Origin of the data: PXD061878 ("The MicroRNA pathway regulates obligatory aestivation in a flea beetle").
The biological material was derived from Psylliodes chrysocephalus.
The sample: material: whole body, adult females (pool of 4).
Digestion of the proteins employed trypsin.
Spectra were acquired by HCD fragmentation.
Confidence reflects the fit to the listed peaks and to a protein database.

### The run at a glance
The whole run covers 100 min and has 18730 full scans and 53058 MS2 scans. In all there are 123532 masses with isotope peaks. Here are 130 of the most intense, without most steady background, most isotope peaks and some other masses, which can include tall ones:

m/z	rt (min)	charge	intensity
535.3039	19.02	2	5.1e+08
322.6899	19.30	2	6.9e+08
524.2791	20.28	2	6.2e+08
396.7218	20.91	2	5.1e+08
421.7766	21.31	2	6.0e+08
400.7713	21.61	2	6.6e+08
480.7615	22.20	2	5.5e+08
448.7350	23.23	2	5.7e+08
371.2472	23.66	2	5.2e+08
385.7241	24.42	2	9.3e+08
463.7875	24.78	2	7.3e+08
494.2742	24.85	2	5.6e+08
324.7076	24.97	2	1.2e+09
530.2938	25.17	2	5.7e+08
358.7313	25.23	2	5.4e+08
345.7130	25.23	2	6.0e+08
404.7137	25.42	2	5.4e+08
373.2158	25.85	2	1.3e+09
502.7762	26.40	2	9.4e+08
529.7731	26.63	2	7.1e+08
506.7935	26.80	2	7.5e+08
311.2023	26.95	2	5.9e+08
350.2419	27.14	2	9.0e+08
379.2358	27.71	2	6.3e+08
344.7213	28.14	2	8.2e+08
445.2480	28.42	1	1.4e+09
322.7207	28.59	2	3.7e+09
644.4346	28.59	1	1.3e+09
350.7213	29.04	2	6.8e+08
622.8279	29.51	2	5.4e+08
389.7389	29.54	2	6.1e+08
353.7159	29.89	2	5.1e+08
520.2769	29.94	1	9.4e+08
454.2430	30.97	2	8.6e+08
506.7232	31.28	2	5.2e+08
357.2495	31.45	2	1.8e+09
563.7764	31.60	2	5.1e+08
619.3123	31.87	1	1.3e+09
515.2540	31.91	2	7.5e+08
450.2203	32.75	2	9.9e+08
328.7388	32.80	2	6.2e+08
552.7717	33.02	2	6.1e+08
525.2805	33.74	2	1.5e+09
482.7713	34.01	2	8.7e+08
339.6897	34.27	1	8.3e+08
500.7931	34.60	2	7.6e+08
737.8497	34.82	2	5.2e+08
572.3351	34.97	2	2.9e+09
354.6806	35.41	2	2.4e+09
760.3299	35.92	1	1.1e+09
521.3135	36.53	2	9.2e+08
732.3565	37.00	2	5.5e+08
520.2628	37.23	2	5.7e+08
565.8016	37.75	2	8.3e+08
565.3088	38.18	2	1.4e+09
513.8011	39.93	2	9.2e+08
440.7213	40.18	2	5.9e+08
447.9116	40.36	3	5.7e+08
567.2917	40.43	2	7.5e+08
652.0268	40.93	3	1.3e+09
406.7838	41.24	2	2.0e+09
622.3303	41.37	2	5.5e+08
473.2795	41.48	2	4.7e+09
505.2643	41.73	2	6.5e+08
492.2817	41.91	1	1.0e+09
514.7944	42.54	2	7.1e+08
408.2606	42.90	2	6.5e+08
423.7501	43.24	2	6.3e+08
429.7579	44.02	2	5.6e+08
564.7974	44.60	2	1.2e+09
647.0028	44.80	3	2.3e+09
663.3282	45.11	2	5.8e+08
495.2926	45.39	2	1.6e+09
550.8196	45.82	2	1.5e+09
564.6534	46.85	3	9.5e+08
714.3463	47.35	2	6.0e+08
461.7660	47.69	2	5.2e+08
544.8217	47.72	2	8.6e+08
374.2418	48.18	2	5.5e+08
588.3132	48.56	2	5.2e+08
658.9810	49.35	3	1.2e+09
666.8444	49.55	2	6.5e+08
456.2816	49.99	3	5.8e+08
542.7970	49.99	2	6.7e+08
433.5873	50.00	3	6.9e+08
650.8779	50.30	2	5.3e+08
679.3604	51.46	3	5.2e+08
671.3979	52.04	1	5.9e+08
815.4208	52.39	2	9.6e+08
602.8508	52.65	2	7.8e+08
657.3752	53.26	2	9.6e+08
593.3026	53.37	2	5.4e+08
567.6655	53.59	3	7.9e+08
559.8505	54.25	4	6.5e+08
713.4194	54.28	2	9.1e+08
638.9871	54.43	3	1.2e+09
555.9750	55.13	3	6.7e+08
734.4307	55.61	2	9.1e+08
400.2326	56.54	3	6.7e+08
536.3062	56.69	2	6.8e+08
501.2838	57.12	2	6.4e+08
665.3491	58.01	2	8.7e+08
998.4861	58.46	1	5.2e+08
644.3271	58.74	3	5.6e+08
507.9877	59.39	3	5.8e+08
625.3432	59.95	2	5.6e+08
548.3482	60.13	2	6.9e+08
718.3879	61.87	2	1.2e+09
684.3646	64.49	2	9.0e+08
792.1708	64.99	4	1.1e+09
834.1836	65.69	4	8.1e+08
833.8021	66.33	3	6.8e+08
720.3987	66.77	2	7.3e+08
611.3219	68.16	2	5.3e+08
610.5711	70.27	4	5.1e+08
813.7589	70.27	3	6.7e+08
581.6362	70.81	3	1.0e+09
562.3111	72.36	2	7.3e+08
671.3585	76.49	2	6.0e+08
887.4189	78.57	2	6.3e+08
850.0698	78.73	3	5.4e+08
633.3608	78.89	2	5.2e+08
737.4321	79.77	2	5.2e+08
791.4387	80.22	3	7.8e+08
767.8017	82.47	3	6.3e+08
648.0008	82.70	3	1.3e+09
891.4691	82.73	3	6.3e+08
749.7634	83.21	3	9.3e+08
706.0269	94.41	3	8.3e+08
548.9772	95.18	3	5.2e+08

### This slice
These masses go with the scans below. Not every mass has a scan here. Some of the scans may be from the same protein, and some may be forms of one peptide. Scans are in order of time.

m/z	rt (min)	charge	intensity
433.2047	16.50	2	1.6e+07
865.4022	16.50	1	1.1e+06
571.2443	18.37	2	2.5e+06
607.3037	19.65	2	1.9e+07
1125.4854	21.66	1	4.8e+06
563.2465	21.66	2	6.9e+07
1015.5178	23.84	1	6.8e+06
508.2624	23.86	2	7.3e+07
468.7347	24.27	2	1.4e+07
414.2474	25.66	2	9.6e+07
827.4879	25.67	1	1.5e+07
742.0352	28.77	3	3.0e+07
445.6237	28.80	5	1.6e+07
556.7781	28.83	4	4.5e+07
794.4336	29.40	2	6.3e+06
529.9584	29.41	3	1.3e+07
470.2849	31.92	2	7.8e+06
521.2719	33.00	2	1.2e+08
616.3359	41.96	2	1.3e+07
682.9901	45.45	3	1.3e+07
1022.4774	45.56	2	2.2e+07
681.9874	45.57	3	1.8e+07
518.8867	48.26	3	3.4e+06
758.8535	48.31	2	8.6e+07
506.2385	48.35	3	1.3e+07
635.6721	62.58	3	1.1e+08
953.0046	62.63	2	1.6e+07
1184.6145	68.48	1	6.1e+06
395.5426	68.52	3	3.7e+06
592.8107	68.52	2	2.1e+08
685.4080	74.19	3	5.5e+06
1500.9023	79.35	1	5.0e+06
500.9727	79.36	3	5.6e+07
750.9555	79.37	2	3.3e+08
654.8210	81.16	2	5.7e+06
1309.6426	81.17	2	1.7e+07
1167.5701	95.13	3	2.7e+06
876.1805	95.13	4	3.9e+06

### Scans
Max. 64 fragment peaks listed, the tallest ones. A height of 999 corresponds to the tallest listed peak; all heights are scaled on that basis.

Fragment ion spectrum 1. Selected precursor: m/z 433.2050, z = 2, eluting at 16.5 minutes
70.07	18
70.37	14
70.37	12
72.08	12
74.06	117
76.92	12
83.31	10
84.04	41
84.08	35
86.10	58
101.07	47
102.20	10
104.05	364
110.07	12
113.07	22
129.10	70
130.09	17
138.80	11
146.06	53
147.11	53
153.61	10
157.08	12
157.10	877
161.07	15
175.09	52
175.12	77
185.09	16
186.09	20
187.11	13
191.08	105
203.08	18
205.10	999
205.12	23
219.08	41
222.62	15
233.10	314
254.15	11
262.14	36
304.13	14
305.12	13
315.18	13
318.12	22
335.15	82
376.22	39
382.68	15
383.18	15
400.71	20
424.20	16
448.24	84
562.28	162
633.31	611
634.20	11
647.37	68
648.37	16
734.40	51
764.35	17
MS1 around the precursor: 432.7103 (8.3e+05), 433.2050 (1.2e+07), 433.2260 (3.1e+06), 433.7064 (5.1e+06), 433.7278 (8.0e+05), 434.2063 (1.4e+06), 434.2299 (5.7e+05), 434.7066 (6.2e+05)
Fragment assignments: 74.06 a1 | 86.10 L/I immonium | 104.05 M immonium | 175.09 int. MA-CO | 175.12 y1 | 186.09 int. AN | 203.08 int. MA | 205.10 a2 | 233.10 b2 | 304.13 b3 | 318.12 y2-NH3 | 335.15 y2 | 382.68 y6++ | 424.20 parent-H2O++ | 448.24 y3 | 562.28 y4 | 633.31 y5 | 764.35 y6
Candidate: TMANIC[Carbamidomethyl]R
Confidence: very strong, 99%
From: Pyruvate kinase (PSYICH_LOCUS8214, A0A9P0GF63)

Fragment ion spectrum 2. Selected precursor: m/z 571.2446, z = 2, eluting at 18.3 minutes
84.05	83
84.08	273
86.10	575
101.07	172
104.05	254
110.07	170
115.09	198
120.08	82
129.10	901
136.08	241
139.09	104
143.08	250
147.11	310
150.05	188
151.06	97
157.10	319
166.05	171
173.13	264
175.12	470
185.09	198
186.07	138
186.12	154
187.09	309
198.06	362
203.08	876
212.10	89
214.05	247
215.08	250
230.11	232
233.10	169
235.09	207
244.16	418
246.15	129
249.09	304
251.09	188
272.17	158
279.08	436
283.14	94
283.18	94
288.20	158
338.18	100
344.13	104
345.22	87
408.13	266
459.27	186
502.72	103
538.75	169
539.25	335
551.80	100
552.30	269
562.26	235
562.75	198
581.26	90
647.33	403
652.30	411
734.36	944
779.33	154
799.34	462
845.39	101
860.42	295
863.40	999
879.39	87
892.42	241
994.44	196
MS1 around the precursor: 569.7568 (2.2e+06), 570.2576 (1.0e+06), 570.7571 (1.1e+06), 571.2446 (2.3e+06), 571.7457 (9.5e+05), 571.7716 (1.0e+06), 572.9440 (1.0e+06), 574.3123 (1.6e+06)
Fragment assignments: 84.05 E-H2O immonium | 104.05 M immonium | 175.12 y1 | 215.08 b2-CH4SO | 246.15 y2 | 251.09 a2 | 279.08 b2 | 344.13 b3-CH4SO | 345.22 y3 | 408.13 b3 | 459.27 y4 | 647.33 y6 | 734.36 y7 | 845.39 y8-H2O | 863.40 y8 | 994.44 y9
Candidate: M[Oxidation]MESGMNVAR
Confidence: strong, 85%
Also possible: MM[Oxidation]ESGMNVAR [very weak, 10%]
From: Pyruvate kinase (PSYICH_LOCUS8214, A0A9P0GF63)

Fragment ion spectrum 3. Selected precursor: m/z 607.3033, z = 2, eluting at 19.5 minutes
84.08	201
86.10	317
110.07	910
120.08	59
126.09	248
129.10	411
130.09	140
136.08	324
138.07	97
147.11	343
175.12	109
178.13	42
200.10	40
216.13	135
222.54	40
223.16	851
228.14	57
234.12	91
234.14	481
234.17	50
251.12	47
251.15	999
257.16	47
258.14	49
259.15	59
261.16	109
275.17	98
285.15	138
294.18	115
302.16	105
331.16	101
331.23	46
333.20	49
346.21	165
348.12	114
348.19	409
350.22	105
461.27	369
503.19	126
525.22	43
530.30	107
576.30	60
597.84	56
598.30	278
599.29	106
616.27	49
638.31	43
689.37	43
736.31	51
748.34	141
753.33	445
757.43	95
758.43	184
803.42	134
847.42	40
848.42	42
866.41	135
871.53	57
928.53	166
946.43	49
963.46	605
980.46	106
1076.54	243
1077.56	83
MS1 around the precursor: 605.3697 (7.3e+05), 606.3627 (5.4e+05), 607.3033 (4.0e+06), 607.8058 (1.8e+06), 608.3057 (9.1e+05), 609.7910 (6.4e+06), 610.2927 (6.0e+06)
Fragment assignments: 84.08 K-NH3 immonium | 86.10 L/I immonium | 110.07 H immonium | 129.10 y1-H2O | 130.09 y1-NH3 | 147.11 y1 | 216.13 y2-H2O | 223.16 a2 | 228.14 int. NL | 234.14 y2 | 251.15 b2 | 331.16 y3-NH3 | 348.19 y3 | 461.27 y4 | 503.19 int. C[Carbamidomethyl]NLD | 525.22 b4 | 576.30 y5 | 598.30 parent-H2O++ | 638.31 b5 | 689.37 y6 | 736.31 b6-NH3 | 753.33 b6 | 803.42 y7 | 848.42 b7-H2O | 866.41 b7 | 946.43 y8-NH3 | 963.46 y8 | 980.46 b8 | 1076.54 y9
Candidate: HLC[Carbamidomethyl]NLDINSK
Confidence: very strong, 99%
From: Pyruvate kinase (PSYICH_LOCUS8214, A0A9P0GF63)

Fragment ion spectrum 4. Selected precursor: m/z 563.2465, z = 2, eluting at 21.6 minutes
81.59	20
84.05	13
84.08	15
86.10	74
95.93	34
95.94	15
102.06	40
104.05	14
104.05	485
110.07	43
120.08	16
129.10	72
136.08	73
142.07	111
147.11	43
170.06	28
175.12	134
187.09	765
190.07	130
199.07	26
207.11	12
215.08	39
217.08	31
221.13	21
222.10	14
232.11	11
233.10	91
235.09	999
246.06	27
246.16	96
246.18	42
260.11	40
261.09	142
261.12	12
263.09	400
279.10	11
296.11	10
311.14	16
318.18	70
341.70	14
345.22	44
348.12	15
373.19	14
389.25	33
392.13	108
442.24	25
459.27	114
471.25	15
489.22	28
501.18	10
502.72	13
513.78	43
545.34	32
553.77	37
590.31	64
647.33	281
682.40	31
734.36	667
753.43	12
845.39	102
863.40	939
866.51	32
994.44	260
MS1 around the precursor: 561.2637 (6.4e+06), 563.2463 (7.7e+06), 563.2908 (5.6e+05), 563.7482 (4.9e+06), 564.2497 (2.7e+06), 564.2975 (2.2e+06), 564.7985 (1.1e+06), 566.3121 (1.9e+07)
Against scan 2, the neutral mass is about 16.00 Da lighter. Shared peaks include that scan's y1, y2, y3, y4, y6, y7, y8 and y9. Shifted by that mass: scan 2's b2 to 263.09, b3 to 392.13.
Fragment assignments: 84.05 E-H2O immonium | 102.06 E immonium | 104.05 M immonium | 175.12 y1 | 199.07 int. ES-H2O | 217.08 int. ES | 233.10 int. ME-CO | 235.09 a2 | 246.16 y2 | 261.09 int. ME | 263.09 b2 | 345.22 y3 | 348.12 int. MES | 392.13 b3 | 442.24 y4-NH3 | 459.27 y4 | 489.22 y9-NH3++ | 590.31 y5 | 647.33 y6 | 734.36 y7 | 845.39 y8-H2O | 863.40 y8 | 994.44 y9
Candidate: MMESGMNVAR
Confidence: very strong, 99%
From: Pyruvate kinase (PSYICH_LOCUS8214, A0A9P0GF63)

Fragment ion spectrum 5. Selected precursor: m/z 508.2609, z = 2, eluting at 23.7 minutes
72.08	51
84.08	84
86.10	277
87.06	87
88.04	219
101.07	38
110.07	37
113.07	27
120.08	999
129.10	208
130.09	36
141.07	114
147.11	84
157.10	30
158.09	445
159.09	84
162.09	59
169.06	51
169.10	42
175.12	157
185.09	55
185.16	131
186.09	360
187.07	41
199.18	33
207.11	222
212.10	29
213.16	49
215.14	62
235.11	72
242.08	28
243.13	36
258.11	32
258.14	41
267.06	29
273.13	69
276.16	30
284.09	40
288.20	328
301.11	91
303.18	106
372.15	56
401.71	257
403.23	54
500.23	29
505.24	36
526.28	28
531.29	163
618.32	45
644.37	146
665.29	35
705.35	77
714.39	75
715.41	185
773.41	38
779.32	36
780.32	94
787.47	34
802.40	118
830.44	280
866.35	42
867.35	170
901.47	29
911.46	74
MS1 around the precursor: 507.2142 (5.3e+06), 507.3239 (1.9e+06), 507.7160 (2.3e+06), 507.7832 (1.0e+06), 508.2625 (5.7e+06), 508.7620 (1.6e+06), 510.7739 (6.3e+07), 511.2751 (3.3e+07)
Fragment assignments: 86.10 L/I immonium | 87.06 a1 | 88.04 D immonium | 101.07 Q immonium | 158.09 a2 | 169.06 b2-NH3 | 175.12 y1 | 186.09 b2 | 258.11 int. ADA | 284.09 b3-NH3 | 288.20 y2 | 301.11 b3 | 372.15 b4 | 403.23 y3 | 531.29 y4 | 644.37 y5 | 715.41 y6 | 830.44 y7 | 901.47 y8
Candidate: NADALQDIR
Confidence: very strong, 99%
From: Pyruvate kinase (PSYICH_LOCUS8214, A0A9P0GF63)

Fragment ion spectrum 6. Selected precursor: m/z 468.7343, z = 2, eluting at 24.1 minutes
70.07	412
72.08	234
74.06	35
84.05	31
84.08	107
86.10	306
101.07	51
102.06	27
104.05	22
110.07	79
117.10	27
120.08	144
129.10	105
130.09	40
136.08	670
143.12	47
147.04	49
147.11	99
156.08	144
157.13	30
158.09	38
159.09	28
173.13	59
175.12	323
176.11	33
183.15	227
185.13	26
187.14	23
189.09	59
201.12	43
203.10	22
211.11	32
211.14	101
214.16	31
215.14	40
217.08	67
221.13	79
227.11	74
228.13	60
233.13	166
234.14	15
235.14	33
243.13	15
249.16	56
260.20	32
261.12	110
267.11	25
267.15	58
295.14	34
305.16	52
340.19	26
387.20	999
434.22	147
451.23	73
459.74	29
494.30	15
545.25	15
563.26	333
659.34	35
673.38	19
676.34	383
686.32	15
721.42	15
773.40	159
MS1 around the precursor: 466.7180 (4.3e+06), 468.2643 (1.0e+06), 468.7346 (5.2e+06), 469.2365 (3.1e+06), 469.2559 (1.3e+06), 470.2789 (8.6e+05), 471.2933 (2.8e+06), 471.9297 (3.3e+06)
Fragment assignments: 70.07 P immonium | 72.08 V immonium | 84.05 E-H2O immonium | 86.10 L/I immonium | 102.06 E immonium | 136.08 Y immonium | 158.09 y1-NH3 | 175.12 y1 | 183.15 int. PL-CO | 211.14 int. PL | 215.14 int. LE-CO | 233.13 a2 | 243.13 int. LE | 261.12 b2 | 387.20 y6++ | 434.22 y3 | 545.25 y4-H2O | 563.26 y4 | 676.34 y5 | 773.40 y6
Candidate: YPLEC[Carbamidomethyl]VR
Confidence: very strong, 99%
From: Pyruvate kinase (PSYICH_LOCUS8214, A0A9P0GF63)

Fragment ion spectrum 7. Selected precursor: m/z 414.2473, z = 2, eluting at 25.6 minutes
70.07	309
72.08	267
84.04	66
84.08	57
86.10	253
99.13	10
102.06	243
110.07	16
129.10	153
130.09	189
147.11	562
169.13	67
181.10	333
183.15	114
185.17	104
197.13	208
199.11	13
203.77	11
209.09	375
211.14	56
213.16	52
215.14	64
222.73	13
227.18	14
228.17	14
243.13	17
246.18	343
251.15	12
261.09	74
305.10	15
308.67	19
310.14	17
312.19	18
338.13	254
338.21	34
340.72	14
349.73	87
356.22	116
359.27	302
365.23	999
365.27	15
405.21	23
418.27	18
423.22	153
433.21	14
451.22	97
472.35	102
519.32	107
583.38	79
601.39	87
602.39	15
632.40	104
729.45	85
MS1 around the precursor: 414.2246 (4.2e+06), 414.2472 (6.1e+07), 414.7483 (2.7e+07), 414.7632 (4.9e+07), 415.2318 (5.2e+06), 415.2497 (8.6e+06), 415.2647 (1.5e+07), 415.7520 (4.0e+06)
Fragment assignments: 70.07 P immonium | 72.08 V immonium | 84.04 E-H2O immonium | 84.08 K-NH3 immonium | 86.10 L/I immonium | 102.06 a1 | 129.10 y1-H2O | 130.09 y1-NH3 | 147.11 y1 | 185.17 int. LV-CO | 199.11 a2 | 209.09 b2-H2O | 213.16 int. LV | 215.14 int. EI-CO | 227.18 int. IL | 228.17 y2-H2O | 243.13 int. EI | 246.18 y2 | 338.13 b3-H2O | 338.21 int. EIL-H2O | 340.72 y6-H2O++ | 349.73 y6++ | 356.22 int. EIL | 359.27 y3 | 451.22 b4-H2O | 472.35 y4 | 583.38 y5-H2O | 601.39 y5
Candidate: EPEILVK
Confidence: very strong, 98%
From: Pyruvate kinase (PSYICH_LOCUS8214, A0A9P0GF63)

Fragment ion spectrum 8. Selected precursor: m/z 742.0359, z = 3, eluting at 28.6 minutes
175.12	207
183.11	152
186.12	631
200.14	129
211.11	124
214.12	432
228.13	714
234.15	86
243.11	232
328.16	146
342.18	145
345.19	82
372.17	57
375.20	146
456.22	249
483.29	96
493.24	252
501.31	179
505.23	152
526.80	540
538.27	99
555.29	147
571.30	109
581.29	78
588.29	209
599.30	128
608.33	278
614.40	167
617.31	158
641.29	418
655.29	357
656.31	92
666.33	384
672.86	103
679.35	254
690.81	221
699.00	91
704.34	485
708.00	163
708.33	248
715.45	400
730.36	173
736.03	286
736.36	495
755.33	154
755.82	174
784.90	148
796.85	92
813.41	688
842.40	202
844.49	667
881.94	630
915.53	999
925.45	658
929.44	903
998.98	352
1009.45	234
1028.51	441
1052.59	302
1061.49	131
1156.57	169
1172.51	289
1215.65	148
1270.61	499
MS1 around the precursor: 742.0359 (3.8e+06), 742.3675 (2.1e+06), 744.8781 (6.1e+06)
Fragment assignments: 175.12 y1 | 186.12 int. VN-CO | 200.14 a2 | 211.11 b2-NH3 | 214.12 int. VN | 228.13 b2 | 372.17 int. FSH | 375.20 b3 | 501.31 y4 | 505.23 b9++ | 526.80 y9++ | 571.30 a5 | 599.30 b5 | 608.33 y10++ | 614.40 y5 | 617.31 y16+++ | 655.29 b11++ | 656.31 b6 | 666.33 y17+++ | 672.86 y11++ | 690.81 b12++ | 704.34 y18+++ | 715.45 y6 | 736.03 parent-H2O+++ | 736.36 parent-NH3+++ | 755.33 b13++ | 755.82 b13++ 13C | 784.90 y13++ | 796.85 b14-H2O++ | 813.41 y14++ | 844.49 y7 | 881.94 y15++ | 915.53 y8 | 925.45 y16++ | 998.98 y17++ | 1009.45 b9 | 1052.59 y9 | 1172.51 b10 | 1215.65 y10
Candidate: LNFSHGSHEYHAETIVNIR
Confidence: very strong, 99%
From: Pyruvate kinase (PSYICH_LOCUS8214, A0A9P0GF63)

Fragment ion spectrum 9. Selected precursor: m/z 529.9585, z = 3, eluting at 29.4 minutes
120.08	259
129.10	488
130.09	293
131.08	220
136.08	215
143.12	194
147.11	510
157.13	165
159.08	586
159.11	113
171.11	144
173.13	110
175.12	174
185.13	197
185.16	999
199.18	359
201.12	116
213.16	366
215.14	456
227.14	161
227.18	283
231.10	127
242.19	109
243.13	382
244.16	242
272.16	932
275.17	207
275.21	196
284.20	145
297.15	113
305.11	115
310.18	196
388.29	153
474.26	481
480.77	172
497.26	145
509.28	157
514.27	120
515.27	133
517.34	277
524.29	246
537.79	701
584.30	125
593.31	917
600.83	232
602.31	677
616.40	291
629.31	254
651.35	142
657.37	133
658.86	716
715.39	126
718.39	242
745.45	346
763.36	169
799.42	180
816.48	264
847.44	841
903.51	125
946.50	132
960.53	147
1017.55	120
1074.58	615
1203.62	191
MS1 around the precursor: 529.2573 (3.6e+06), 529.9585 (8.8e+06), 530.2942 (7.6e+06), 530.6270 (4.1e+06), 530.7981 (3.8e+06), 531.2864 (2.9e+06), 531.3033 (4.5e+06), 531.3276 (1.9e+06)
Fragment assignments: 129.10 y1-H2O | 130.09 y1-NH3 | 131.08 a2 | 143.12 int. GL-CO | 147.11 y1 | 159.08 b2 | 171.11 int. GL | 199.18 int. LL-CO | 215.14 int. LE-CO | 227.18 int. LL | 242.19 int. LK | 243.13 int. LE | 244.16 a3 | 272.16 b3 | 275.21 y2 | 284.20 int. GLL | 388.29 y3 | 480.77 y9++ | 509.28 y10++ | 517.34 y4 | 524.29 parent-NH3+++ | 537.79 y11++ | 593.31 y12-H2O++ | 602.31 y12++ | 616.40 y5 | 658.86 y13++ | 715.39 y14++ | 745.45 y6 | 816.48 y7 | 903.51 y8 | 960.53 y9 | 1017.55 y10 | 1074.58 y11 | 1203.62 y12
Candidate: TGLLEGGGSAEVELKK
Confidence: very strong, 99%
From: Pyruvate kinase (PSYICH_LOCUS8214, A0A9P0GF63)

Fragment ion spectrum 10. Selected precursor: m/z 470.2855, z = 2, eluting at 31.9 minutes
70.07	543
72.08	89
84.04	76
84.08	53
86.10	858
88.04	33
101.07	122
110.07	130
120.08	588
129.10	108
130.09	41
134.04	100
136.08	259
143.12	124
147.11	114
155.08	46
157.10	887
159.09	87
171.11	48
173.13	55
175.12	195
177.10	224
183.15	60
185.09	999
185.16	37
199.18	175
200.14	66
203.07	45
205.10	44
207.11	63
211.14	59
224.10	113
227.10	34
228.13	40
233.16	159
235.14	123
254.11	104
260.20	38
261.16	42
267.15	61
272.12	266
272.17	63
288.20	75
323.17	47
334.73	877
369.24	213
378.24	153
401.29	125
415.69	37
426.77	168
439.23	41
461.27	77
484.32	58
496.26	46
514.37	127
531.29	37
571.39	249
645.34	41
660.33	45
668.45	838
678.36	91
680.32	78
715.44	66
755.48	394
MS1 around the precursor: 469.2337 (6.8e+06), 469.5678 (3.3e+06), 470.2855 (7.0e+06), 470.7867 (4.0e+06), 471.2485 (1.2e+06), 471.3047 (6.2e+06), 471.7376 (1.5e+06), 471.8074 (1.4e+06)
Fragment assignments: 70.07 P immonium | 86.10 L/I immonium | 143.12 int. GL-CO | 155.08 int. PG | 157.10 a2 | 171.11 int. GL | 175.12 y1 | 185.09 b2 | 254.11 b3-H2O | 272.12 b3 | 288.20 y2 | 334.73 y6++ | 369.24 y7-H2O++ | 378.24 y7++ | 401.29 y3 | 426.77 y8++ | 461.27 parent-H2O++ | 514.37 y4 | 571.39 y5 | 668.45 y6 | 755.48 y7
Candidate: SPSPGLILR
Confidence: very strong, 99%
From: Uncharacterized protein (PSYICH_LOCUS4752, A0A9P0CTI7)

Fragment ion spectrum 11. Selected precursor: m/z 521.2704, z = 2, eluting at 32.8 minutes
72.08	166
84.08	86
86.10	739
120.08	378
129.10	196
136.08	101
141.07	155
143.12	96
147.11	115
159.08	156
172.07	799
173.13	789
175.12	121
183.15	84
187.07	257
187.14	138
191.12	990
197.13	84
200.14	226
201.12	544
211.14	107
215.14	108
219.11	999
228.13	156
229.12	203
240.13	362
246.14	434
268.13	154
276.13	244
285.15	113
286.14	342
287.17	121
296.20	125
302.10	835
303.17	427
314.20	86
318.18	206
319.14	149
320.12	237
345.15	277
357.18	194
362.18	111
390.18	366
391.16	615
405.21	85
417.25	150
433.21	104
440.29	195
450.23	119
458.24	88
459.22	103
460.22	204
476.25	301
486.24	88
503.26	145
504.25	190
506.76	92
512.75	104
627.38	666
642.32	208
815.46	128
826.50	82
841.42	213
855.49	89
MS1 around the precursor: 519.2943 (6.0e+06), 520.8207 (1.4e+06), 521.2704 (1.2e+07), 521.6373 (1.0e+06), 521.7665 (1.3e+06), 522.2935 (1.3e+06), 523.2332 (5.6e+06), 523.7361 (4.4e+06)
Fragment assignments: nothing assigned
Candidate: no confident match

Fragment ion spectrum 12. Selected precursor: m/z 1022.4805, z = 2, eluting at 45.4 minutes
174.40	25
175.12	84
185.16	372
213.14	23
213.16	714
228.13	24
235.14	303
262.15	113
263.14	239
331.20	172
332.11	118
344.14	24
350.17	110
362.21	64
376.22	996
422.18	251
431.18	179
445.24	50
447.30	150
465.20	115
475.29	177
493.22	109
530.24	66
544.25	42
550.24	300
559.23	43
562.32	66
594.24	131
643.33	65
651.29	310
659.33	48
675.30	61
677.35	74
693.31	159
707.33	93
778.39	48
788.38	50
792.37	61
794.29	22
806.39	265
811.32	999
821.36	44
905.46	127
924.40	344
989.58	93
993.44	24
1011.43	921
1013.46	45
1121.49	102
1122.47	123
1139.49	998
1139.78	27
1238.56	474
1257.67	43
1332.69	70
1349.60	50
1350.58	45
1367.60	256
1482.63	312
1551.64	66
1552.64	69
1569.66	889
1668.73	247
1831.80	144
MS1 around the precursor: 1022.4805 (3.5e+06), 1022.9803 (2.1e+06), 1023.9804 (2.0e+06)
Fragment assignments: 175.12 y1 | 185.16 a2 | 213.16 b2 | 228.13 int. VQ | 235.14 int. VY-CO | 262.15 y2 | 263.14 int. VY | 332.11 int. SDE | 344.14 int. DEV | 350.17 int. YVS | 362.21 int. VYV | 376.22 b3 | 422.18 y3 | 431.18 int. VSDE | 447.30 a4 | 465.20 int. YVSD | 475.29 b4 | 493.22 y4 | 550.24 y5 | 562.32 b5 | 651.29 y6 | 659.33 b6-H2O | 675.30 y12-H2O++ | 677.35 b6 | 788.38 b7-H2O | 794.29 y7-NH3 | 806.39 b7 | 811.32 y7 | 905.46 b8 | 924.40 y8 | 1011.43 y9 | 1013.46 parent-H2O++ | 1121.49 y10-H2O | 1122.47 y10-NH3 | 1139.49 y10 | 1238.56 y11 | 1349.60 y12-H2O | 1350.58 y12-NH3 | 1367.60 y12 | 1482.63 y13 | 1551.64 y14-H2O | 1552.64 y14-NH3 | 1569.66 y14 | 1668.73 y15 | 1831.80 y16
Candidate: IVYVSDEVQSIC[Carbamidomethyl]TGAC[Carbamidomethyl]SR
Confidence: very strong, 99%
From: Pyruvate kinase (PSYICH_LOCUS8214, A0A9P0GF63)

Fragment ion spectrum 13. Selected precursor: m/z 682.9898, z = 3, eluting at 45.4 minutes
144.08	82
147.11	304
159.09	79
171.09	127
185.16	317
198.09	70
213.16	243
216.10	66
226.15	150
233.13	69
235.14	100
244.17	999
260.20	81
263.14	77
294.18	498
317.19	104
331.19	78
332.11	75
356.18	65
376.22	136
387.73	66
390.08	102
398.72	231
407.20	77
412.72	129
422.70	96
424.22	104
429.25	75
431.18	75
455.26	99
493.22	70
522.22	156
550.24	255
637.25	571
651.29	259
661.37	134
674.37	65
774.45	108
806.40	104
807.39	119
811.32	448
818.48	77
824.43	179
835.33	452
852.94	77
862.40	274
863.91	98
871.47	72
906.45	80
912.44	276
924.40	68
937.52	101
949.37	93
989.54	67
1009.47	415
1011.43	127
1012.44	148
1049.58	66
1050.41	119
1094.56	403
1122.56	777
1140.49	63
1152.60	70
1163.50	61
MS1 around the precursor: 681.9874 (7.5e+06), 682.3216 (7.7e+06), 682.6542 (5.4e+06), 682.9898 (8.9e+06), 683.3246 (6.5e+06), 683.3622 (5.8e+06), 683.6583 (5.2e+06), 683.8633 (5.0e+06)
Fragment assignments: 185.16 a2 | 213.16 b2 | 376.22 b3 | 493.22 y4 | 550.24 y5 | 651.29 y6 | 806.40 b7 | 807.39 b7 13C | 811.32 y7 | 924.40 y8 | 1011.43 y9 | 1012.44 y9 13C
Candidate: IVYVSDEVQSIC[Carbamidomethyl]TGAC[Carbamidomethyl]SR as its M+3 isotope
Confidence: very strong, 98%
From: Pyruvate kinase (PSYICH_LOCUS8214, A0A9P0GF63)

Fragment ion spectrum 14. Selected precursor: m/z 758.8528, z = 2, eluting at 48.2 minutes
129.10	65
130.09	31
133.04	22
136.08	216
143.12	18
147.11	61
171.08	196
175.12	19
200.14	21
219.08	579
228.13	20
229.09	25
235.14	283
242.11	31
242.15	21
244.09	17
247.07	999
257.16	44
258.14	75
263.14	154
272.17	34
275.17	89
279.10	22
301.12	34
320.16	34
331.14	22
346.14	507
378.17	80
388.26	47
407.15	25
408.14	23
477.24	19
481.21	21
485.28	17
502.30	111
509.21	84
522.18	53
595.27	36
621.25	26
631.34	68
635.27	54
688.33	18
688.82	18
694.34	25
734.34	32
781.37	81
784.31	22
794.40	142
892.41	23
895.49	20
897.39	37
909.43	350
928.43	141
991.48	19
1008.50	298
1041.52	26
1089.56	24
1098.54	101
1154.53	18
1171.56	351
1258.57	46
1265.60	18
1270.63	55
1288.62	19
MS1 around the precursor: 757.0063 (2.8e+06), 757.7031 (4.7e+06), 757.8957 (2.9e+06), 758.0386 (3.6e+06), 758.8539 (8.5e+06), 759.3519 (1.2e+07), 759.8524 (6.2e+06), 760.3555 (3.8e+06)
Fragment assignments: 129.10 y1-H2O | 130.09 y1-NH3 | 136.08 Y immonium | 147.11 y1 | 200.14 int. NI-CO | 219.08 a2 | 228.13 int. NI | 235.14 int. VY-CO | 242.15 int. IQ | 244.09 int. EN | 247.07 b2 | 257.16 y2-H2O | 258.14 y2-NH3 | 263.14 int. VY | 275.17 y2 | 279.10 int. DY | 346.14 b3 | 378.17 int. YVD | 388.26 y3 | 407.15 int. YEN | 408.14 int. DYE | 481.21 a4 | 502.30 y4 | 509.21 b4 | 522.18 int. DYEN | 631.34 y5 | 794.40 y6 | 892.41 y7-NH3 | 909.43 y7 | 991.48 y8-NH3 | 1008.50 y8 | 1154.53 y9-NH3 | 1171.56 y9 | 1270.63 y10
Candidate: DMVYVDYENIQK
Confidence: very strong, 99%
From: Pyruvate kinase (PSYICH_LOCUS8214, A0A9P0GF63)

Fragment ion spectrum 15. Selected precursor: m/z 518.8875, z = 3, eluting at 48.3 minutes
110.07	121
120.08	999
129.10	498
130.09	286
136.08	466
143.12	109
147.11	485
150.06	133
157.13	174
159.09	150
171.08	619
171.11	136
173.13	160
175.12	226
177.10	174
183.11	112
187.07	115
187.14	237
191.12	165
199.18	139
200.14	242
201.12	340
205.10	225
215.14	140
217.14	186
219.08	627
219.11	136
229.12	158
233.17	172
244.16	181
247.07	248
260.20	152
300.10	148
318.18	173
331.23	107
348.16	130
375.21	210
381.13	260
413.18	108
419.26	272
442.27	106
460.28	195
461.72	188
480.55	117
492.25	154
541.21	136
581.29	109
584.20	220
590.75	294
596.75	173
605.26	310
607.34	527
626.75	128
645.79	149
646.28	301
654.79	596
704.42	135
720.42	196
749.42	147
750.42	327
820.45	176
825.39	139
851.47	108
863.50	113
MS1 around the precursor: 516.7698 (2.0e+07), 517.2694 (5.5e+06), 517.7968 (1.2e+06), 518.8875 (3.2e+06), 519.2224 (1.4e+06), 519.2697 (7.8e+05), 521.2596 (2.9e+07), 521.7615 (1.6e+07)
Fragment assignments: nothing assigned
Candidate: no confident match

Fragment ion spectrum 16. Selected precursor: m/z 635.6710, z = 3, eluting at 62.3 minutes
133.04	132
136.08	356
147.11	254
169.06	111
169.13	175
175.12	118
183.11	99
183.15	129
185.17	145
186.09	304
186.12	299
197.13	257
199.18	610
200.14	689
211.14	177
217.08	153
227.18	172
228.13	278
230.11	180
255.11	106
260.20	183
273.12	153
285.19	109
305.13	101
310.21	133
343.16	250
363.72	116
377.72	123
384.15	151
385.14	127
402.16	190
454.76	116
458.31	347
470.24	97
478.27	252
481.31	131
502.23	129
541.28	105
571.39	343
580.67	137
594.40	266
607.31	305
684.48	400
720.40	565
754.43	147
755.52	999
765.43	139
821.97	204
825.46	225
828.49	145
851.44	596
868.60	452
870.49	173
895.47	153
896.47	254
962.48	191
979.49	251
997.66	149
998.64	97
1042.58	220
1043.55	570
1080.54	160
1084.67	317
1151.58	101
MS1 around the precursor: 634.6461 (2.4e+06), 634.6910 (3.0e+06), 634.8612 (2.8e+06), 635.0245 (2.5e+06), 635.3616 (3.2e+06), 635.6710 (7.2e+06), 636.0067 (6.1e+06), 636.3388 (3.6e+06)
Fragment assignments: 133.04 C(cam) immonium | 147.11 y1 | 183.11 b4-NH3++ | 260.20 y2 | 285.19 b3 | 310.21 int. PVI | 377.72 b7++ | 454.76 b9-H2O++ | 470.24 int. PVIC[Carbamidomethyl] | 478.27 y4 | 481.31 b5 | 502.23 int. QMLE | 541.28 int. PVIC[Carbamidomethyl]A | 594.40 b6 | 607.31 y5 | 720.40 y6 | 754.43 b7 | 825.46 b8 | 851.44 y7 | 979.49 y8 | 1080.54 y9 | 1151.58 y10
Candidate: VGKPVIC[Carbamidomethyl]ATQMLESMIK
Confidence: very strong, 99%
From: Pyruvate kinase (PSYICH_LOCUS8214, A0A9P0GF63)

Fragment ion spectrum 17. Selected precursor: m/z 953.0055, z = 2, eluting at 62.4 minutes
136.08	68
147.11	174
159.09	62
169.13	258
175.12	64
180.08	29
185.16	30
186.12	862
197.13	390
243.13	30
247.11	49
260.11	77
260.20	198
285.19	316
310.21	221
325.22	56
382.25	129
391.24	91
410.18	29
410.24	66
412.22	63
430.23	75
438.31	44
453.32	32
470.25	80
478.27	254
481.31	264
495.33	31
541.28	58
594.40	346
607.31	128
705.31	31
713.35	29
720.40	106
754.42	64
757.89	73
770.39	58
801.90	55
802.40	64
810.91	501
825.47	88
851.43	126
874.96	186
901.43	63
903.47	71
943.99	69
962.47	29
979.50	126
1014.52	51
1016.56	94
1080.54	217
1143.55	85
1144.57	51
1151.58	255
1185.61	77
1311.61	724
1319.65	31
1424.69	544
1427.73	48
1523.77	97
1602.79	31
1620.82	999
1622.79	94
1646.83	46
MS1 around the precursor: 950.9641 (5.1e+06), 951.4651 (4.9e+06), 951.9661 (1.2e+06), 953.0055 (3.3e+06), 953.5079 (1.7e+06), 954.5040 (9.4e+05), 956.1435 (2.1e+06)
The same neutral mass as scan 16, at another charge and at about the same time. Recurring here: that scan's y2, y4, y5, y6, y7, y8, y9 and y10.
Fragment assignments: 147.11 y1 | 169.13 int. PV-CO | 186.12 int. GK | 197.13 int. PV | 243.13 int. LE | 260.11 int. QM | 260.20 y2 | 285.19 b3 | 310.21 int. PVI | 325.22 int. KPV | 382.25 b4 | 391.24 y3 | 438.31 int. KPVI | 453.32 a5 | 470.25 int. PVIC[Carbamidomethyl] | 478.27 y4 | 481.31 b5 | 541.28 int. PVIC[Carbamidomethyl]A | 594.40 b6 | 607.31 y5 | 720.40 y6 | 754.42 b7 | 757.89 b14++ | 801.90 y14-H2O++ | 802.40 y14-NH3++ | 810.91 y14++ | 825.47 b8 | 851.43 y7 | 874.96 y15++ | 903.47 y16++ | 943.99 parent-H2O++ | 962.47 y8-NH3 | 979.50 y8 | 1080.54 y9 | 1151.58 y10 | 1185.61 b11 | 1311.61 y11 | 1424.69 y12 | 1427.73 b13 | 1523.77 y13 | 1602.79 y14-H2O | 1620.82 y14
Candidate: VGKPVIC[Carbamidomethyl]ATQMLESMIK
Confidence: very strong, 99%
From: Pyruvate kinase (PSYICH_LOCUS8214, A0A9P0GF63)

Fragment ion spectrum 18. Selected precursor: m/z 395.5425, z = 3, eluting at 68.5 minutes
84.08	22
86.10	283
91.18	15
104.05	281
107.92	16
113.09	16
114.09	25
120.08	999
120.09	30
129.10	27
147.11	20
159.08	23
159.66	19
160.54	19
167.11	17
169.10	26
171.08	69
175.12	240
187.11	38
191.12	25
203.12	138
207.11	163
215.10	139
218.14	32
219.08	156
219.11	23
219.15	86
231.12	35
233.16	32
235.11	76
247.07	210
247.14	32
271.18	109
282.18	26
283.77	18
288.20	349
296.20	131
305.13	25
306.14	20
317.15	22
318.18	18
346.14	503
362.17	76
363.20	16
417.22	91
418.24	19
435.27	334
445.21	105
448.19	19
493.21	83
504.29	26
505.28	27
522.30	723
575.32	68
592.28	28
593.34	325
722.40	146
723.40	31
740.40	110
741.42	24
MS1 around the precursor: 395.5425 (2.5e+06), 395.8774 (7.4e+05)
Fragment assignments: 86.10 L/I immonium | 104.05 M immonium | 120.08 F immonium | 159.08 int. AS | 175.12 y1 | 187.11 a2 | 191.12 int. FA-CO | 203.12 int. MV-CO | 207.11 int. SF-CO | 215.10 b2 | 218.14 y3++ | 219.08 int. DM-CO | 219.11 int. FA | 219.15 int. VF-CO | 231.12 int. MV | 235.11 int. SF | 247.07 int. DM | 247.14 int. VF | 271.18 y2-NH3 | 288.20 y2 | 306.14 int. FAS | 346.14 b3 | 417.22 a4 | 435.27 y3 | 445.21 b4 | 493.21 int. DMVF | 504.29 y4-H2O | 505.28 y4-NH3 | 522.30 y4 | 575.32 y5-H2O | 592.28 b5 | 593.34 y5 | 722.40 y6-H2O | 740.40 y6
Candidate: VDMVFASFIR
Confidence: very strong, 99%
From: Pyruvate kinase (PSYICH_LOCUS8214, A0A9P0GF63)

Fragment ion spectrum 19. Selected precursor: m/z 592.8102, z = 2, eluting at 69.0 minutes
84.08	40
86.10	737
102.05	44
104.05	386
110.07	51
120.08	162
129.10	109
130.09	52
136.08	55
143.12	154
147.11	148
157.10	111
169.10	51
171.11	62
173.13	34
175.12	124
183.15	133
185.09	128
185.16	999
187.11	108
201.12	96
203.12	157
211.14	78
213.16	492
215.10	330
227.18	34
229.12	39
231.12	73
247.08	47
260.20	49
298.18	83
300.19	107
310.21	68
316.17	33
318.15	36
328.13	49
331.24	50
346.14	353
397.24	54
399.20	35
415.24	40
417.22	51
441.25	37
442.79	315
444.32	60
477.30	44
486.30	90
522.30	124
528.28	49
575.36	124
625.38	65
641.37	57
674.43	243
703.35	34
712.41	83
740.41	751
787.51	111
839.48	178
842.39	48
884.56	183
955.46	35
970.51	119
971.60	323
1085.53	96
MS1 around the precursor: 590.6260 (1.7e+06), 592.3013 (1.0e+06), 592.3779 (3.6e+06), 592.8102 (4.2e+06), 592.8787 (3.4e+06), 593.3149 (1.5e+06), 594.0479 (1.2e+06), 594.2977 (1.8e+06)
Same neutral mass as scan 18, in a different charge state. Recurring here: that scan's b2, b3, y1, y4 and y6.
Fragment assignments: 86.10 L/I immonium | 104.05 M immonium | 120.08 F immonium | 175.12 y1 | 187.11 a2 | 215.10 b2 | 318.15 a3 | 328.13 b3-H2O | 346.14 b3 | 522.30 y4 | 740.41 y6 | 839.48 y7 | 970.51 y8
Candidate: VDMVFASFIR
Confidence: very strong, 99%
From: Pyruvate kinase (PSYICH_LOCUS8214, A0A9P0GF63)
Probably co-isolated: VISPIVMLAIK (2+, m/z 592.38): 147.11 y1 | 213.16 b2 | 260.20 y2 | 300.19 b3 | 331.24 y3 | 397.24 b4 | 444.32 y4 | 575.36 y5 | 674.43 y6 | 787.51 y7 | 884.56 y8 | 971.60 y9

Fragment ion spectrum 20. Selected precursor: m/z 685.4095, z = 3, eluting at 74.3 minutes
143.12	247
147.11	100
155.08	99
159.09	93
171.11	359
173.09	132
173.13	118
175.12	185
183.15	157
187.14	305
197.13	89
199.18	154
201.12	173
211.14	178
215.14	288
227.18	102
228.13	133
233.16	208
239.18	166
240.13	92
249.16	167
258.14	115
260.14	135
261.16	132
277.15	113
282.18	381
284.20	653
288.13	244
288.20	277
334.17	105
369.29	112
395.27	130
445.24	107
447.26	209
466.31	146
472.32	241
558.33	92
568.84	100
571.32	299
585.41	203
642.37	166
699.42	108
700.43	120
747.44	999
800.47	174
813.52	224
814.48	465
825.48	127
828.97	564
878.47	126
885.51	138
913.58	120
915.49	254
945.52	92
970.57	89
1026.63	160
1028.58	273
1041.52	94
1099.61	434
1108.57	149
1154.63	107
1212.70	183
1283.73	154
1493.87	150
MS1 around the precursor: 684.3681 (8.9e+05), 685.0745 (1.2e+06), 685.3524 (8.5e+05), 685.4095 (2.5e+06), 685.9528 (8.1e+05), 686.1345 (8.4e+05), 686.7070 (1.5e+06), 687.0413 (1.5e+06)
Fragment assignments: 143.12 a2 | 155.08 int. GP | 171.11 b2 | 175.12 y1 | 183.15 int. PL-CO | 199.18 int. II-CO | 211.14 int. PL | 227.18 int. II | 249.16 int. IY-CO | 277.15 int. IY | 282.18 int. PLA | 284.20 b3 | 288.20 y2 | 395.27 int. PLAI | 445.24 int. YPLA | 447.26 int. GIIY | 466.31 int. PLAIA | 571.32 y5 | 642.37 y12++ | 699.42 y6 | 747.44 y14++ | 800.47 y7 | 828.97 y15++ | 885.51 y16++ | 915.49 y8 | 970.57 y18++ | 1028.58 y9 | 1099.61 y10 | 1212.70 y11 | 1283.73 y12 | 1493.87 y14
Candidate: IGIIYPLAIALDTKGPEIR as its M+1 isotope
Confidence: very strong, 99%
From: Pyruvate kinase (PSYICH_LOCUS8214, A0A9P0GF63)

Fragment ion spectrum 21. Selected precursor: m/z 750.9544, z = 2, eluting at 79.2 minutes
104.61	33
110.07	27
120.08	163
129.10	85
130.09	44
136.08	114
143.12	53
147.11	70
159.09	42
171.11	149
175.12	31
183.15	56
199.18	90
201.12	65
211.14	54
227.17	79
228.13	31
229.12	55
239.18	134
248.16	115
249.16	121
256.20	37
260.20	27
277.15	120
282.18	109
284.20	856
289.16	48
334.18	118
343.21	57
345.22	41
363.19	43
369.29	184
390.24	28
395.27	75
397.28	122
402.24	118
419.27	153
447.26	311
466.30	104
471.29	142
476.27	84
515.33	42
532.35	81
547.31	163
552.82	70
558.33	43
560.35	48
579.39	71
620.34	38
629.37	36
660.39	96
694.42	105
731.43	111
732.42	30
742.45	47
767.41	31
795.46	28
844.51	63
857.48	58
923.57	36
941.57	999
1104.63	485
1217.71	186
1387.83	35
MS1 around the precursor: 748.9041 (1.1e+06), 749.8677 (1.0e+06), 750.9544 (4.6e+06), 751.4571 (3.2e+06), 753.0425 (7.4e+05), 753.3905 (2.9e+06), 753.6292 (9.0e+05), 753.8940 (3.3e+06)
Fragment assignments: 129.10 y1-H2O | 130.09 y1-NH3 | 136.08 Y immonium | 143.12 a2 | 147.11 y1 | 171.11 b2 | 183.15 int. PL-CO | 199.18 int. II-CO | 201.12 int. LD-CO | 211.14 int. PL | 227.17 int. II | 229.12 int. LD | 248.16 y2 | 249.16 int. IY-CO | 256.20 a3 | 277.15 int. IY | 282.18 int. PLA | 284.20 b3 | 363.19 y3 | 369.29 a4 | 390.24 int. IIY | 395.27 int. PLAI | 397.28 b4 | 447.26 int. GIIY | 466.30 int. PLAIA | 471.29 y9++ | 476.27 y4 | 532.35 a5 | 547.31 y5 | 552.82 y10++ | 560.35 b5 | 579.39 int. PLAIAL | 660.39 y6 | 694.42 y13++ | 731.43 y7 | 844.51 y8 | 941.57 y9 | 1104.63 y10 | 1217.71 y11 | 1387.83 y13
Candidate: IGIIYPLAIALDTK
Confidence: very strong, 99%
From: Pyruvate kinase (PSYICH_LOCUS8214, A0A9P0GF63)

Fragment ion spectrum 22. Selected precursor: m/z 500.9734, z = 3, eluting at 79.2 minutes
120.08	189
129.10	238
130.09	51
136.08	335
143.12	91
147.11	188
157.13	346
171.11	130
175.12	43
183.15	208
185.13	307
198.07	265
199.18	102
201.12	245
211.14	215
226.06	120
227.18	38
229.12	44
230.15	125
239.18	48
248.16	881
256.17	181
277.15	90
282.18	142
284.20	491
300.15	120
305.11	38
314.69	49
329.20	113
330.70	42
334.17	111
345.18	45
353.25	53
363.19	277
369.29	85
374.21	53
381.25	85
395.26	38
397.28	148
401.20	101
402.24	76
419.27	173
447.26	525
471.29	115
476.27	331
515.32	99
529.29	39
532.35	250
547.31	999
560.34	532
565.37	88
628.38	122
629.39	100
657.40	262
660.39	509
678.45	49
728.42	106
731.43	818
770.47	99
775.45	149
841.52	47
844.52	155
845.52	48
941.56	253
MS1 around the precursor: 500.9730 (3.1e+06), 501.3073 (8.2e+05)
The same neutral mass as scan 21, at another charge and at about the same time. Recurring here: that scan's y2, y3, y4, y5, y6, y7, y9 and y9++.
Fragment assignments: 129.10 y1-H2O | 130.09 y1-NH3 | 136.08 Y immonium | 143.12 a2 | 147.11 y1 | 157.13 int. LA-CO | 171.11 b2 | 183.15 int. PL-CO | 185.13 int. LA | 199.18 int. II-CO | 201.12 int. LD-CO | 211.14 int. PL | 227.18 int. II | 229.12 int. LD | 230.15 y2-H2O | 248.16 y2 | 256.17 int. AIA | 277.15 int. IY | 282.18 int. PLA | 284.20 b3 | 300.15 int. ALD | 330.70 y6++ | 345.18 y3-H2O | 363.19 y3 | 369.29 a4 | 374.21 int. IYP | 395.26 int. PLAI | 397.28 b4 | 401.20 int. ALDT | 447.26 int. GIIY | 471.29 y9++ | 476.27 y4 | 529.29 y5-H2O | 532.35 a5 | 547.31 y5 | 560.34 b5 | 657.40 b6 | 660.39 y6 | 731.43 y7 | 770.47 b7 | 841.52 b8 | 941.56 y9
Candidate: IGIIYPLAIALDTK
Confidence: very strong, 99%
From: Pyruvate kinase (PSYICH_LOCUS8214, A0A9P0GF63)

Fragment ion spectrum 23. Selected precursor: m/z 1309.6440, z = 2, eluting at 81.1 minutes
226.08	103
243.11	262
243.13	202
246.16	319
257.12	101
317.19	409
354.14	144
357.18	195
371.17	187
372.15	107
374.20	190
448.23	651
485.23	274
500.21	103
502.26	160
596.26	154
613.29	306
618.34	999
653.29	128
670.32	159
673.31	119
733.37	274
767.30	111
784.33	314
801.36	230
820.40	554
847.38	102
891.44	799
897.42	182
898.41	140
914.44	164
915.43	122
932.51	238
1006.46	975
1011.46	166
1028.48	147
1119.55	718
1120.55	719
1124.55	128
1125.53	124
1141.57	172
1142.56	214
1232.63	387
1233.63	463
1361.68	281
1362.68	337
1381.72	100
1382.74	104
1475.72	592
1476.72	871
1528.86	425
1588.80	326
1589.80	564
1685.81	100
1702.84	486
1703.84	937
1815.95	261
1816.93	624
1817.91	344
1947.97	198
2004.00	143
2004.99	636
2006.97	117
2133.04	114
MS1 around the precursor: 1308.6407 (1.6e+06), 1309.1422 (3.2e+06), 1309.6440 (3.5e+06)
Fragment assignments: 243.11 int. NQ | 243.13 b2 | 246.16 y2 | 257.12 int. QQ | 317.19 y3 | 357.18 b3 | 371.17 int. NQQ | 448.23 y4 | 485.23 b4 | 500.21 int. ENQQ | 596.26 b5-NH3 | 613.29 b5 | 618.34 y6 | 653.29 b6-NH3 | 670.32 b6 | 733.37 y7 | 784.33 b7-NH3 | 801.36 b7 | 820.40 y8 | 891.44 y9 | 897.42 b8-NH3 | 914.44 b8 | 1006.46 y10 | 1011.46 b9-NH3 | 1028.48 b9 | 1119.55 y11 | 1120.55 y11 13C | 1124.55 b10-NH3 | 1141.57 b10 | 1142.56 b10 13C | 1232.63 y12 | 1233.63 y12 13C | 1361.68 y13 | 1362.68 y13 13C | 1475.72 y14 | 1476.72 y14 13C | 1588.80 y15 | 1589.80 y15 13C | 1685.81 y16-NH3 | 1702.84 y16 | 1703.84 y16 13C | 2004.00 y19 | 2004.99 y19 13C
Candidate: IENQQGMLNLNEIIDASDGIMAAR as its M+2 isotope
Confidence: very strong, 99%
From: Pyruvate kinase (PSYICH_LOCUS8214, A0A9P0GF63)

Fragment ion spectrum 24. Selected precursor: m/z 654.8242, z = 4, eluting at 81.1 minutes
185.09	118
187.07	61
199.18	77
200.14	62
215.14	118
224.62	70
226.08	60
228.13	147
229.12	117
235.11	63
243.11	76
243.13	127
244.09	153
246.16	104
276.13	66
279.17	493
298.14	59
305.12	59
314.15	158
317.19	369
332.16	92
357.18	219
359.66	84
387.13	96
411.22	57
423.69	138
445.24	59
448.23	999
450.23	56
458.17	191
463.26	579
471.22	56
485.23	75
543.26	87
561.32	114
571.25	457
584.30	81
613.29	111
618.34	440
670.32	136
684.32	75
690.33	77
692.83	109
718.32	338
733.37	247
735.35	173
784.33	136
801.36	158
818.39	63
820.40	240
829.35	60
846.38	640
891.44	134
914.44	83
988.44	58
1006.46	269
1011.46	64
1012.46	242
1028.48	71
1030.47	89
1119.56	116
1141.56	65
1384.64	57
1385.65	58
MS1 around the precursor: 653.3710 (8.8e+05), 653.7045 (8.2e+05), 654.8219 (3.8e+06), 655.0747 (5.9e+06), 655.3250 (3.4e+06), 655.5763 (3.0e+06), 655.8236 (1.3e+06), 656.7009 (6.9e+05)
Fragment assignments: 187.07 int. DA | 200.14 int. LN-CO | 215.14 a2 | 224.62 y4++ | 226.08 int. EN-H2O | 228.13 int. LN | 229.12 int. ID | 243.11 int. NQ | 243.13 b2 | 244.09 int. EN | 246.16 y2 | 314.15 int. QQG | 317.19 y3 | 357.18 b3 | 448.23 y4 | 471.22 int. NLNE | 485.23 b4 | 561.32 y5 | 613.29 b5 | 618.34 y6 | 670.32 b6 | 733.37 y7 | 784.33 b7-NH3 | 801.36 b7 | 820.40 y8 | 891.44 y9 | 914.44 b8 | 988.44 y10-H2O | 1006.46 y10 | 1011.46 b9-NH3 | 1028.48 b9 | 1119.56 y11 | 1141.56 b10 | 1384.64 b12 | 1385.65 b12 13C
Candidate: IENQQGMLNLNEIIDASDGIMAAR
Confidence: very strong, 99%
From: Pyruvate kinase (PSYICH_LOCUS8214, A0A9P0GF63)

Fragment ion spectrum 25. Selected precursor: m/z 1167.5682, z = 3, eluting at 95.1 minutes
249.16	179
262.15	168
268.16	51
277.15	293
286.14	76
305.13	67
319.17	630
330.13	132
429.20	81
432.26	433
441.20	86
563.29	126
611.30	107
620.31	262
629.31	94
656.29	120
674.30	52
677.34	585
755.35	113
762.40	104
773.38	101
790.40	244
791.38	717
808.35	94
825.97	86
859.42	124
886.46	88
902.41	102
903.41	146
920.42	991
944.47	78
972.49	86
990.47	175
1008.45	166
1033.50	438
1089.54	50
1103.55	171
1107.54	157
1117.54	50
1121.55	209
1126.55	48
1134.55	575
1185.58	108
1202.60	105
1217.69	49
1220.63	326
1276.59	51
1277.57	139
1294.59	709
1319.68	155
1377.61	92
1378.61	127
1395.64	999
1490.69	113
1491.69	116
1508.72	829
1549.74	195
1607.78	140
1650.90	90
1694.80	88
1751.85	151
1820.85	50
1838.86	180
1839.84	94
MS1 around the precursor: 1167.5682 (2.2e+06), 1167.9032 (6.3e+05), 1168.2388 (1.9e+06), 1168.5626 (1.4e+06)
Fragment assignments: 249.16 a2 | 262.15 y2 | 277.15 b2 | 286.14 int. DGL | 319.17 y3 | 330.13 int. VDD | 429.20 int. VVDD | 432.26 y4 | 563.29 y5 | 620.31 y6 | 677.34 y7 | 762.40 a7 | 773.38 y8-H2O | 790.40 b7 | 791.38 y8 | 902.41 y9-H2O | 903.41 b8-H2O | 920.42 y9 | 990.47 b9-H2O | 1008.45 b9 | 1033.50 y10 | 1103.55 b10-H2O | 1117.54 y11-NH3 | 1121.55 b10 | 1134.55 y11 | 1202.60 b11-H2O | 1220.63 b11 | 1276.59 y12-H2O | 1277.57 y12-NH3 | 1294.59 y12 | 1319.68 b12 | 1377.61 y13-H2O | 1378.61 y13-NH3 | 1395.64 y13 | 1490.69 y14-H2O | 1491.69 y14-NH3 | 1508.72 y14 | 1549.74 b14 | 1607.78 y15 | 1694.80 y16 | 1751.85 y17 | 1820.85 y18-H2O | 1838.86 y18
Candidate: IYLDDGLMSLVVDDISGSVLTC[Carbamidomethyl]TIENGGMLGSR
Confidence: very strong, 99%
From: Pyruvate kinase (PSYICH_LOCUS8214, A0A9P0GF63)

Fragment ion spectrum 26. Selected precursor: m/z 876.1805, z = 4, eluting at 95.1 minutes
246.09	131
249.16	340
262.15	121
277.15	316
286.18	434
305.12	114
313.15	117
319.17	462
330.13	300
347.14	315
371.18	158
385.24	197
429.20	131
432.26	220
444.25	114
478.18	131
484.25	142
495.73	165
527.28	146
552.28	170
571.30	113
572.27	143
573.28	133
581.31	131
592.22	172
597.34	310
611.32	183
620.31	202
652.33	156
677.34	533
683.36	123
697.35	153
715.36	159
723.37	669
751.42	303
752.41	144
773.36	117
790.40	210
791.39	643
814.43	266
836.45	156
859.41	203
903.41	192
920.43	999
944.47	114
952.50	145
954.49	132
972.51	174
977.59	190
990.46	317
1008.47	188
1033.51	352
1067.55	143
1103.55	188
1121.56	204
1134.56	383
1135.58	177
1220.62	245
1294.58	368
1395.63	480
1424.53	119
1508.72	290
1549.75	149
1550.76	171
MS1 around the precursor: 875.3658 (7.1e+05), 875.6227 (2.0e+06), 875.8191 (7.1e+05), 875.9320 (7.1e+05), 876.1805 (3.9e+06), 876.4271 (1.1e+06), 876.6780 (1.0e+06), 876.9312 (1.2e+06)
Fragment assignments: 246.09 int. GGM | 249.16 a2 | 262.15 y2 | 277.15 b2 | 319.17 y3 | 330.13 int. VDD | 429.20 int. VVDD | 432.26 y4 | 620.31 y6 | 677.34 y7 | 773.36 y8-H2O | 790.40 b7 | 791.39 y8 | 920.43 y9 | 990.46 b9-H2O | 1008.47 b9 | 1033.51 y10 | 1103.55 b10-H2O | 1121.56 b10 | 1134.56 y11 | 1220.62 b11 | 1294.58 y12 | 1395.63 y13 | 1508.72 y14 | 1549.75 b14 | 1550.76 b14 13C
Candidate: IYLDDGLMSLVVDDISGSVLTC[Carbamidomethyl]TIENGGMLGSR as its M+1 isotope
Confidence: very strong, 99%
From: Pyruvate kinase (PSYICH_LOCUS8214, A0A9P0GF63)

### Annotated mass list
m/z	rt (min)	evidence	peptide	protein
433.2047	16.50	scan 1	TMANIC[Carbamidomethyl]R	Pyruvate kinase (A0A9P0GF63)
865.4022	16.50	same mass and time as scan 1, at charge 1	TMANIC[Carbamidomethyl]R	Pyruvate kinase (A0A9P0GF63)
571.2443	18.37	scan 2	M[Oxidation]MESGMNVAR (site uncertain)	Pyruvate kinase (A0A9P0GF63)
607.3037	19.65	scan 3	HLC[Carbamidomethyl]NLDINSK	Pyruvate kinase (A0A9P0GF63)
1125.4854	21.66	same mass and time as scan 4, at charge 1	MMESGMNVAR	Pyruvate kinase (A0A9P0GF63)
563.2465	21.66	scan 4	MMESGMNVAR	Pyruvate kinase (A0A9P0GF63)
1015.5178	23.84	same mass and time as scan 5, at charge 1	NADALQDIR	Pyruvate kinase (A0A9P0GF63)
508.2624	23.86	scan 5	NADALQDIR	Pyruvate kinase (A0A9P0GF63)
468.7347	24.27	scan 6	YPLEC[Carbamidomethyl]VR	Pyruvate kinase (A0A9P0GF63)
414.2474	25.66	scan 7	EPEILVK	Pyruvate kinase (A0A9P0GF63)
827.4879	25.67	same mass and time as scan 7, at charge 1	EPEILVK	Pyruvate kinase (A0A9P0GF63)
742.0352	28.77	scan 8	LNFSHGSHEYHAETIVNIR	Pyruvate kinase (A0A9P0GF63)
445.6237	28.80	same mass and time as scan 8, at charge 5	LNFSHGSHEYHAETIVNIR	Pyruvate kinase (A0A9P0GF63)
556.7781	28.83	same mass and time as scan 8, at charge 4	LNFSHGSHEYHAETIVNIR	Pyruvate kinase (A0A9P0GF63)
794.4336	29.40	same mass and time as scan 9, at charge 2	TGLLEGGGSAEVELKK	Pyruvate kinase (A0A9P0GF63)
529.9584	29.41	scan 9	TGLLEGGGSAEVELKK	Pyruvate kinase (A0A9P0GF63)
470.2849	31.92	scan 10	SPSPGLILR	Uncharacterized protein (A0A9P0CTI7)
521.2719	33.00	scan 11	unknown	-
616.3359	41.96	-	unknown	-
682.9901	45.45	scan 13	IVYVSDEVQSIC[Carbamidomethyl]TGAC[Carbamidomethyl]SR as its M+3 isotope	Pyruvate kinase (A0A9P0GF63)
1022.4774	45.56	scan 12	IVYVSDEVQSIC[Carbamidomethyl]TGAC[Carbamidomethyl]SR	Pyruvate kinase (A0A9P0GF63)
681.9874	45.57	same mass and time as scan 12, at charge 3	IVYVSDEVQSIC[Carbamidomethyl]TGAC[Carbamidomethyl]SR	Pyruvate kinase (A0A9P0GF63)
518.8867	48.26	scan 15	unknown	-
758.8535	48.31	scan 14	DMVYVDYENIQK	Pyruvate kinase (A0A9P0GF63)
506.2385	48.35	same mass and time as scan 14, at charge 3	DMVYVDYENIQK	Pyruvate kinase (A0A9P0GF63)
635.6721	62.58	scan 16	VGKPVIC[Carbamidomethyl]ATQMLESMIK	Pyruvate kinase (A0A9P0GF63)
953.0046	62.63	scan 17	VGKPVIC[Carbamidomethyl]ATQMLESMIK	Pyruvate kinase (A0A9P0GF63)
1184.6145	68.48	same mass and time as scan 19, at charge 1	VDMVFASFIR	Pyruvate kinase (A0A9P0GF63)
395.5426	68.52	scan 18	VDMVFASFIR	Pyruvate kinase (A0A9P0GF63)
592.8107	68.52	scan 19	VDMVFASFIR	Pyruvate kinase (A0A9P0GF63)
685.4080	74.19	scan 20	IGIIYPLAIALDTKGPEIR as its M+1 isotope	Pyruvate kinase (A0A9P0GF63)
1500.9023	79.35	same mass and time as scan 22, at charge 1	IGIIYPLAIALDTK	Pyruvate kinase (A0A9P0GF63)
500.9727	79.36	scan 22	IGIIYPLAIALDTK	Pyruvate kinase (A0A9P0GF63)
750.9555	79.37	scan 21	IGIIYPLAIALDTK	Pyruvate kinase (A0A9P0GF63)
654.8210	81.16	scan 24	IENQQGMLNLNEIIDASDGIMAAR	Pyruvate kinase (A0A9P0GF63)
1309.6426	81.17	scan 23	IENQQGMLNLNEIIDASDGIMAAR as its M+2 isotope	Pyruvate kinase (A0A9P0GF63)
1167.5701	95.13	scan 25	IYLDDGLMSLVVDDISGSVLTC[Carbamidomethyl]TIENGGMLGSR	Pyruvate kinase (A0A9P0GF63)
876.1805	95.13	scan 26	IYLDDGLMSLVVDDISGSVLTC[Carbamidomethyl]TIENGGMLGSR as its M+1 isotope	Pyruvate kinase (A0A9P0GF63)

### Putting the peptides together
- Scans 1, 2, 3, 4, 5, 6, 7, 8, 9, 12, 13, 14, 16, 17, 18, 19, 20, 21, 22, 23, 24, 25 and 26: 16 peptides of Pyruvate kinase (PSYICH_LOCUS8214, A0A9P0GF63). These scans cover residues 83-92, 111-146, 156-190, 209-220, 228-260, 276-294, 310-333, 359-375, 409-422 and 493-510 of its 510 residues.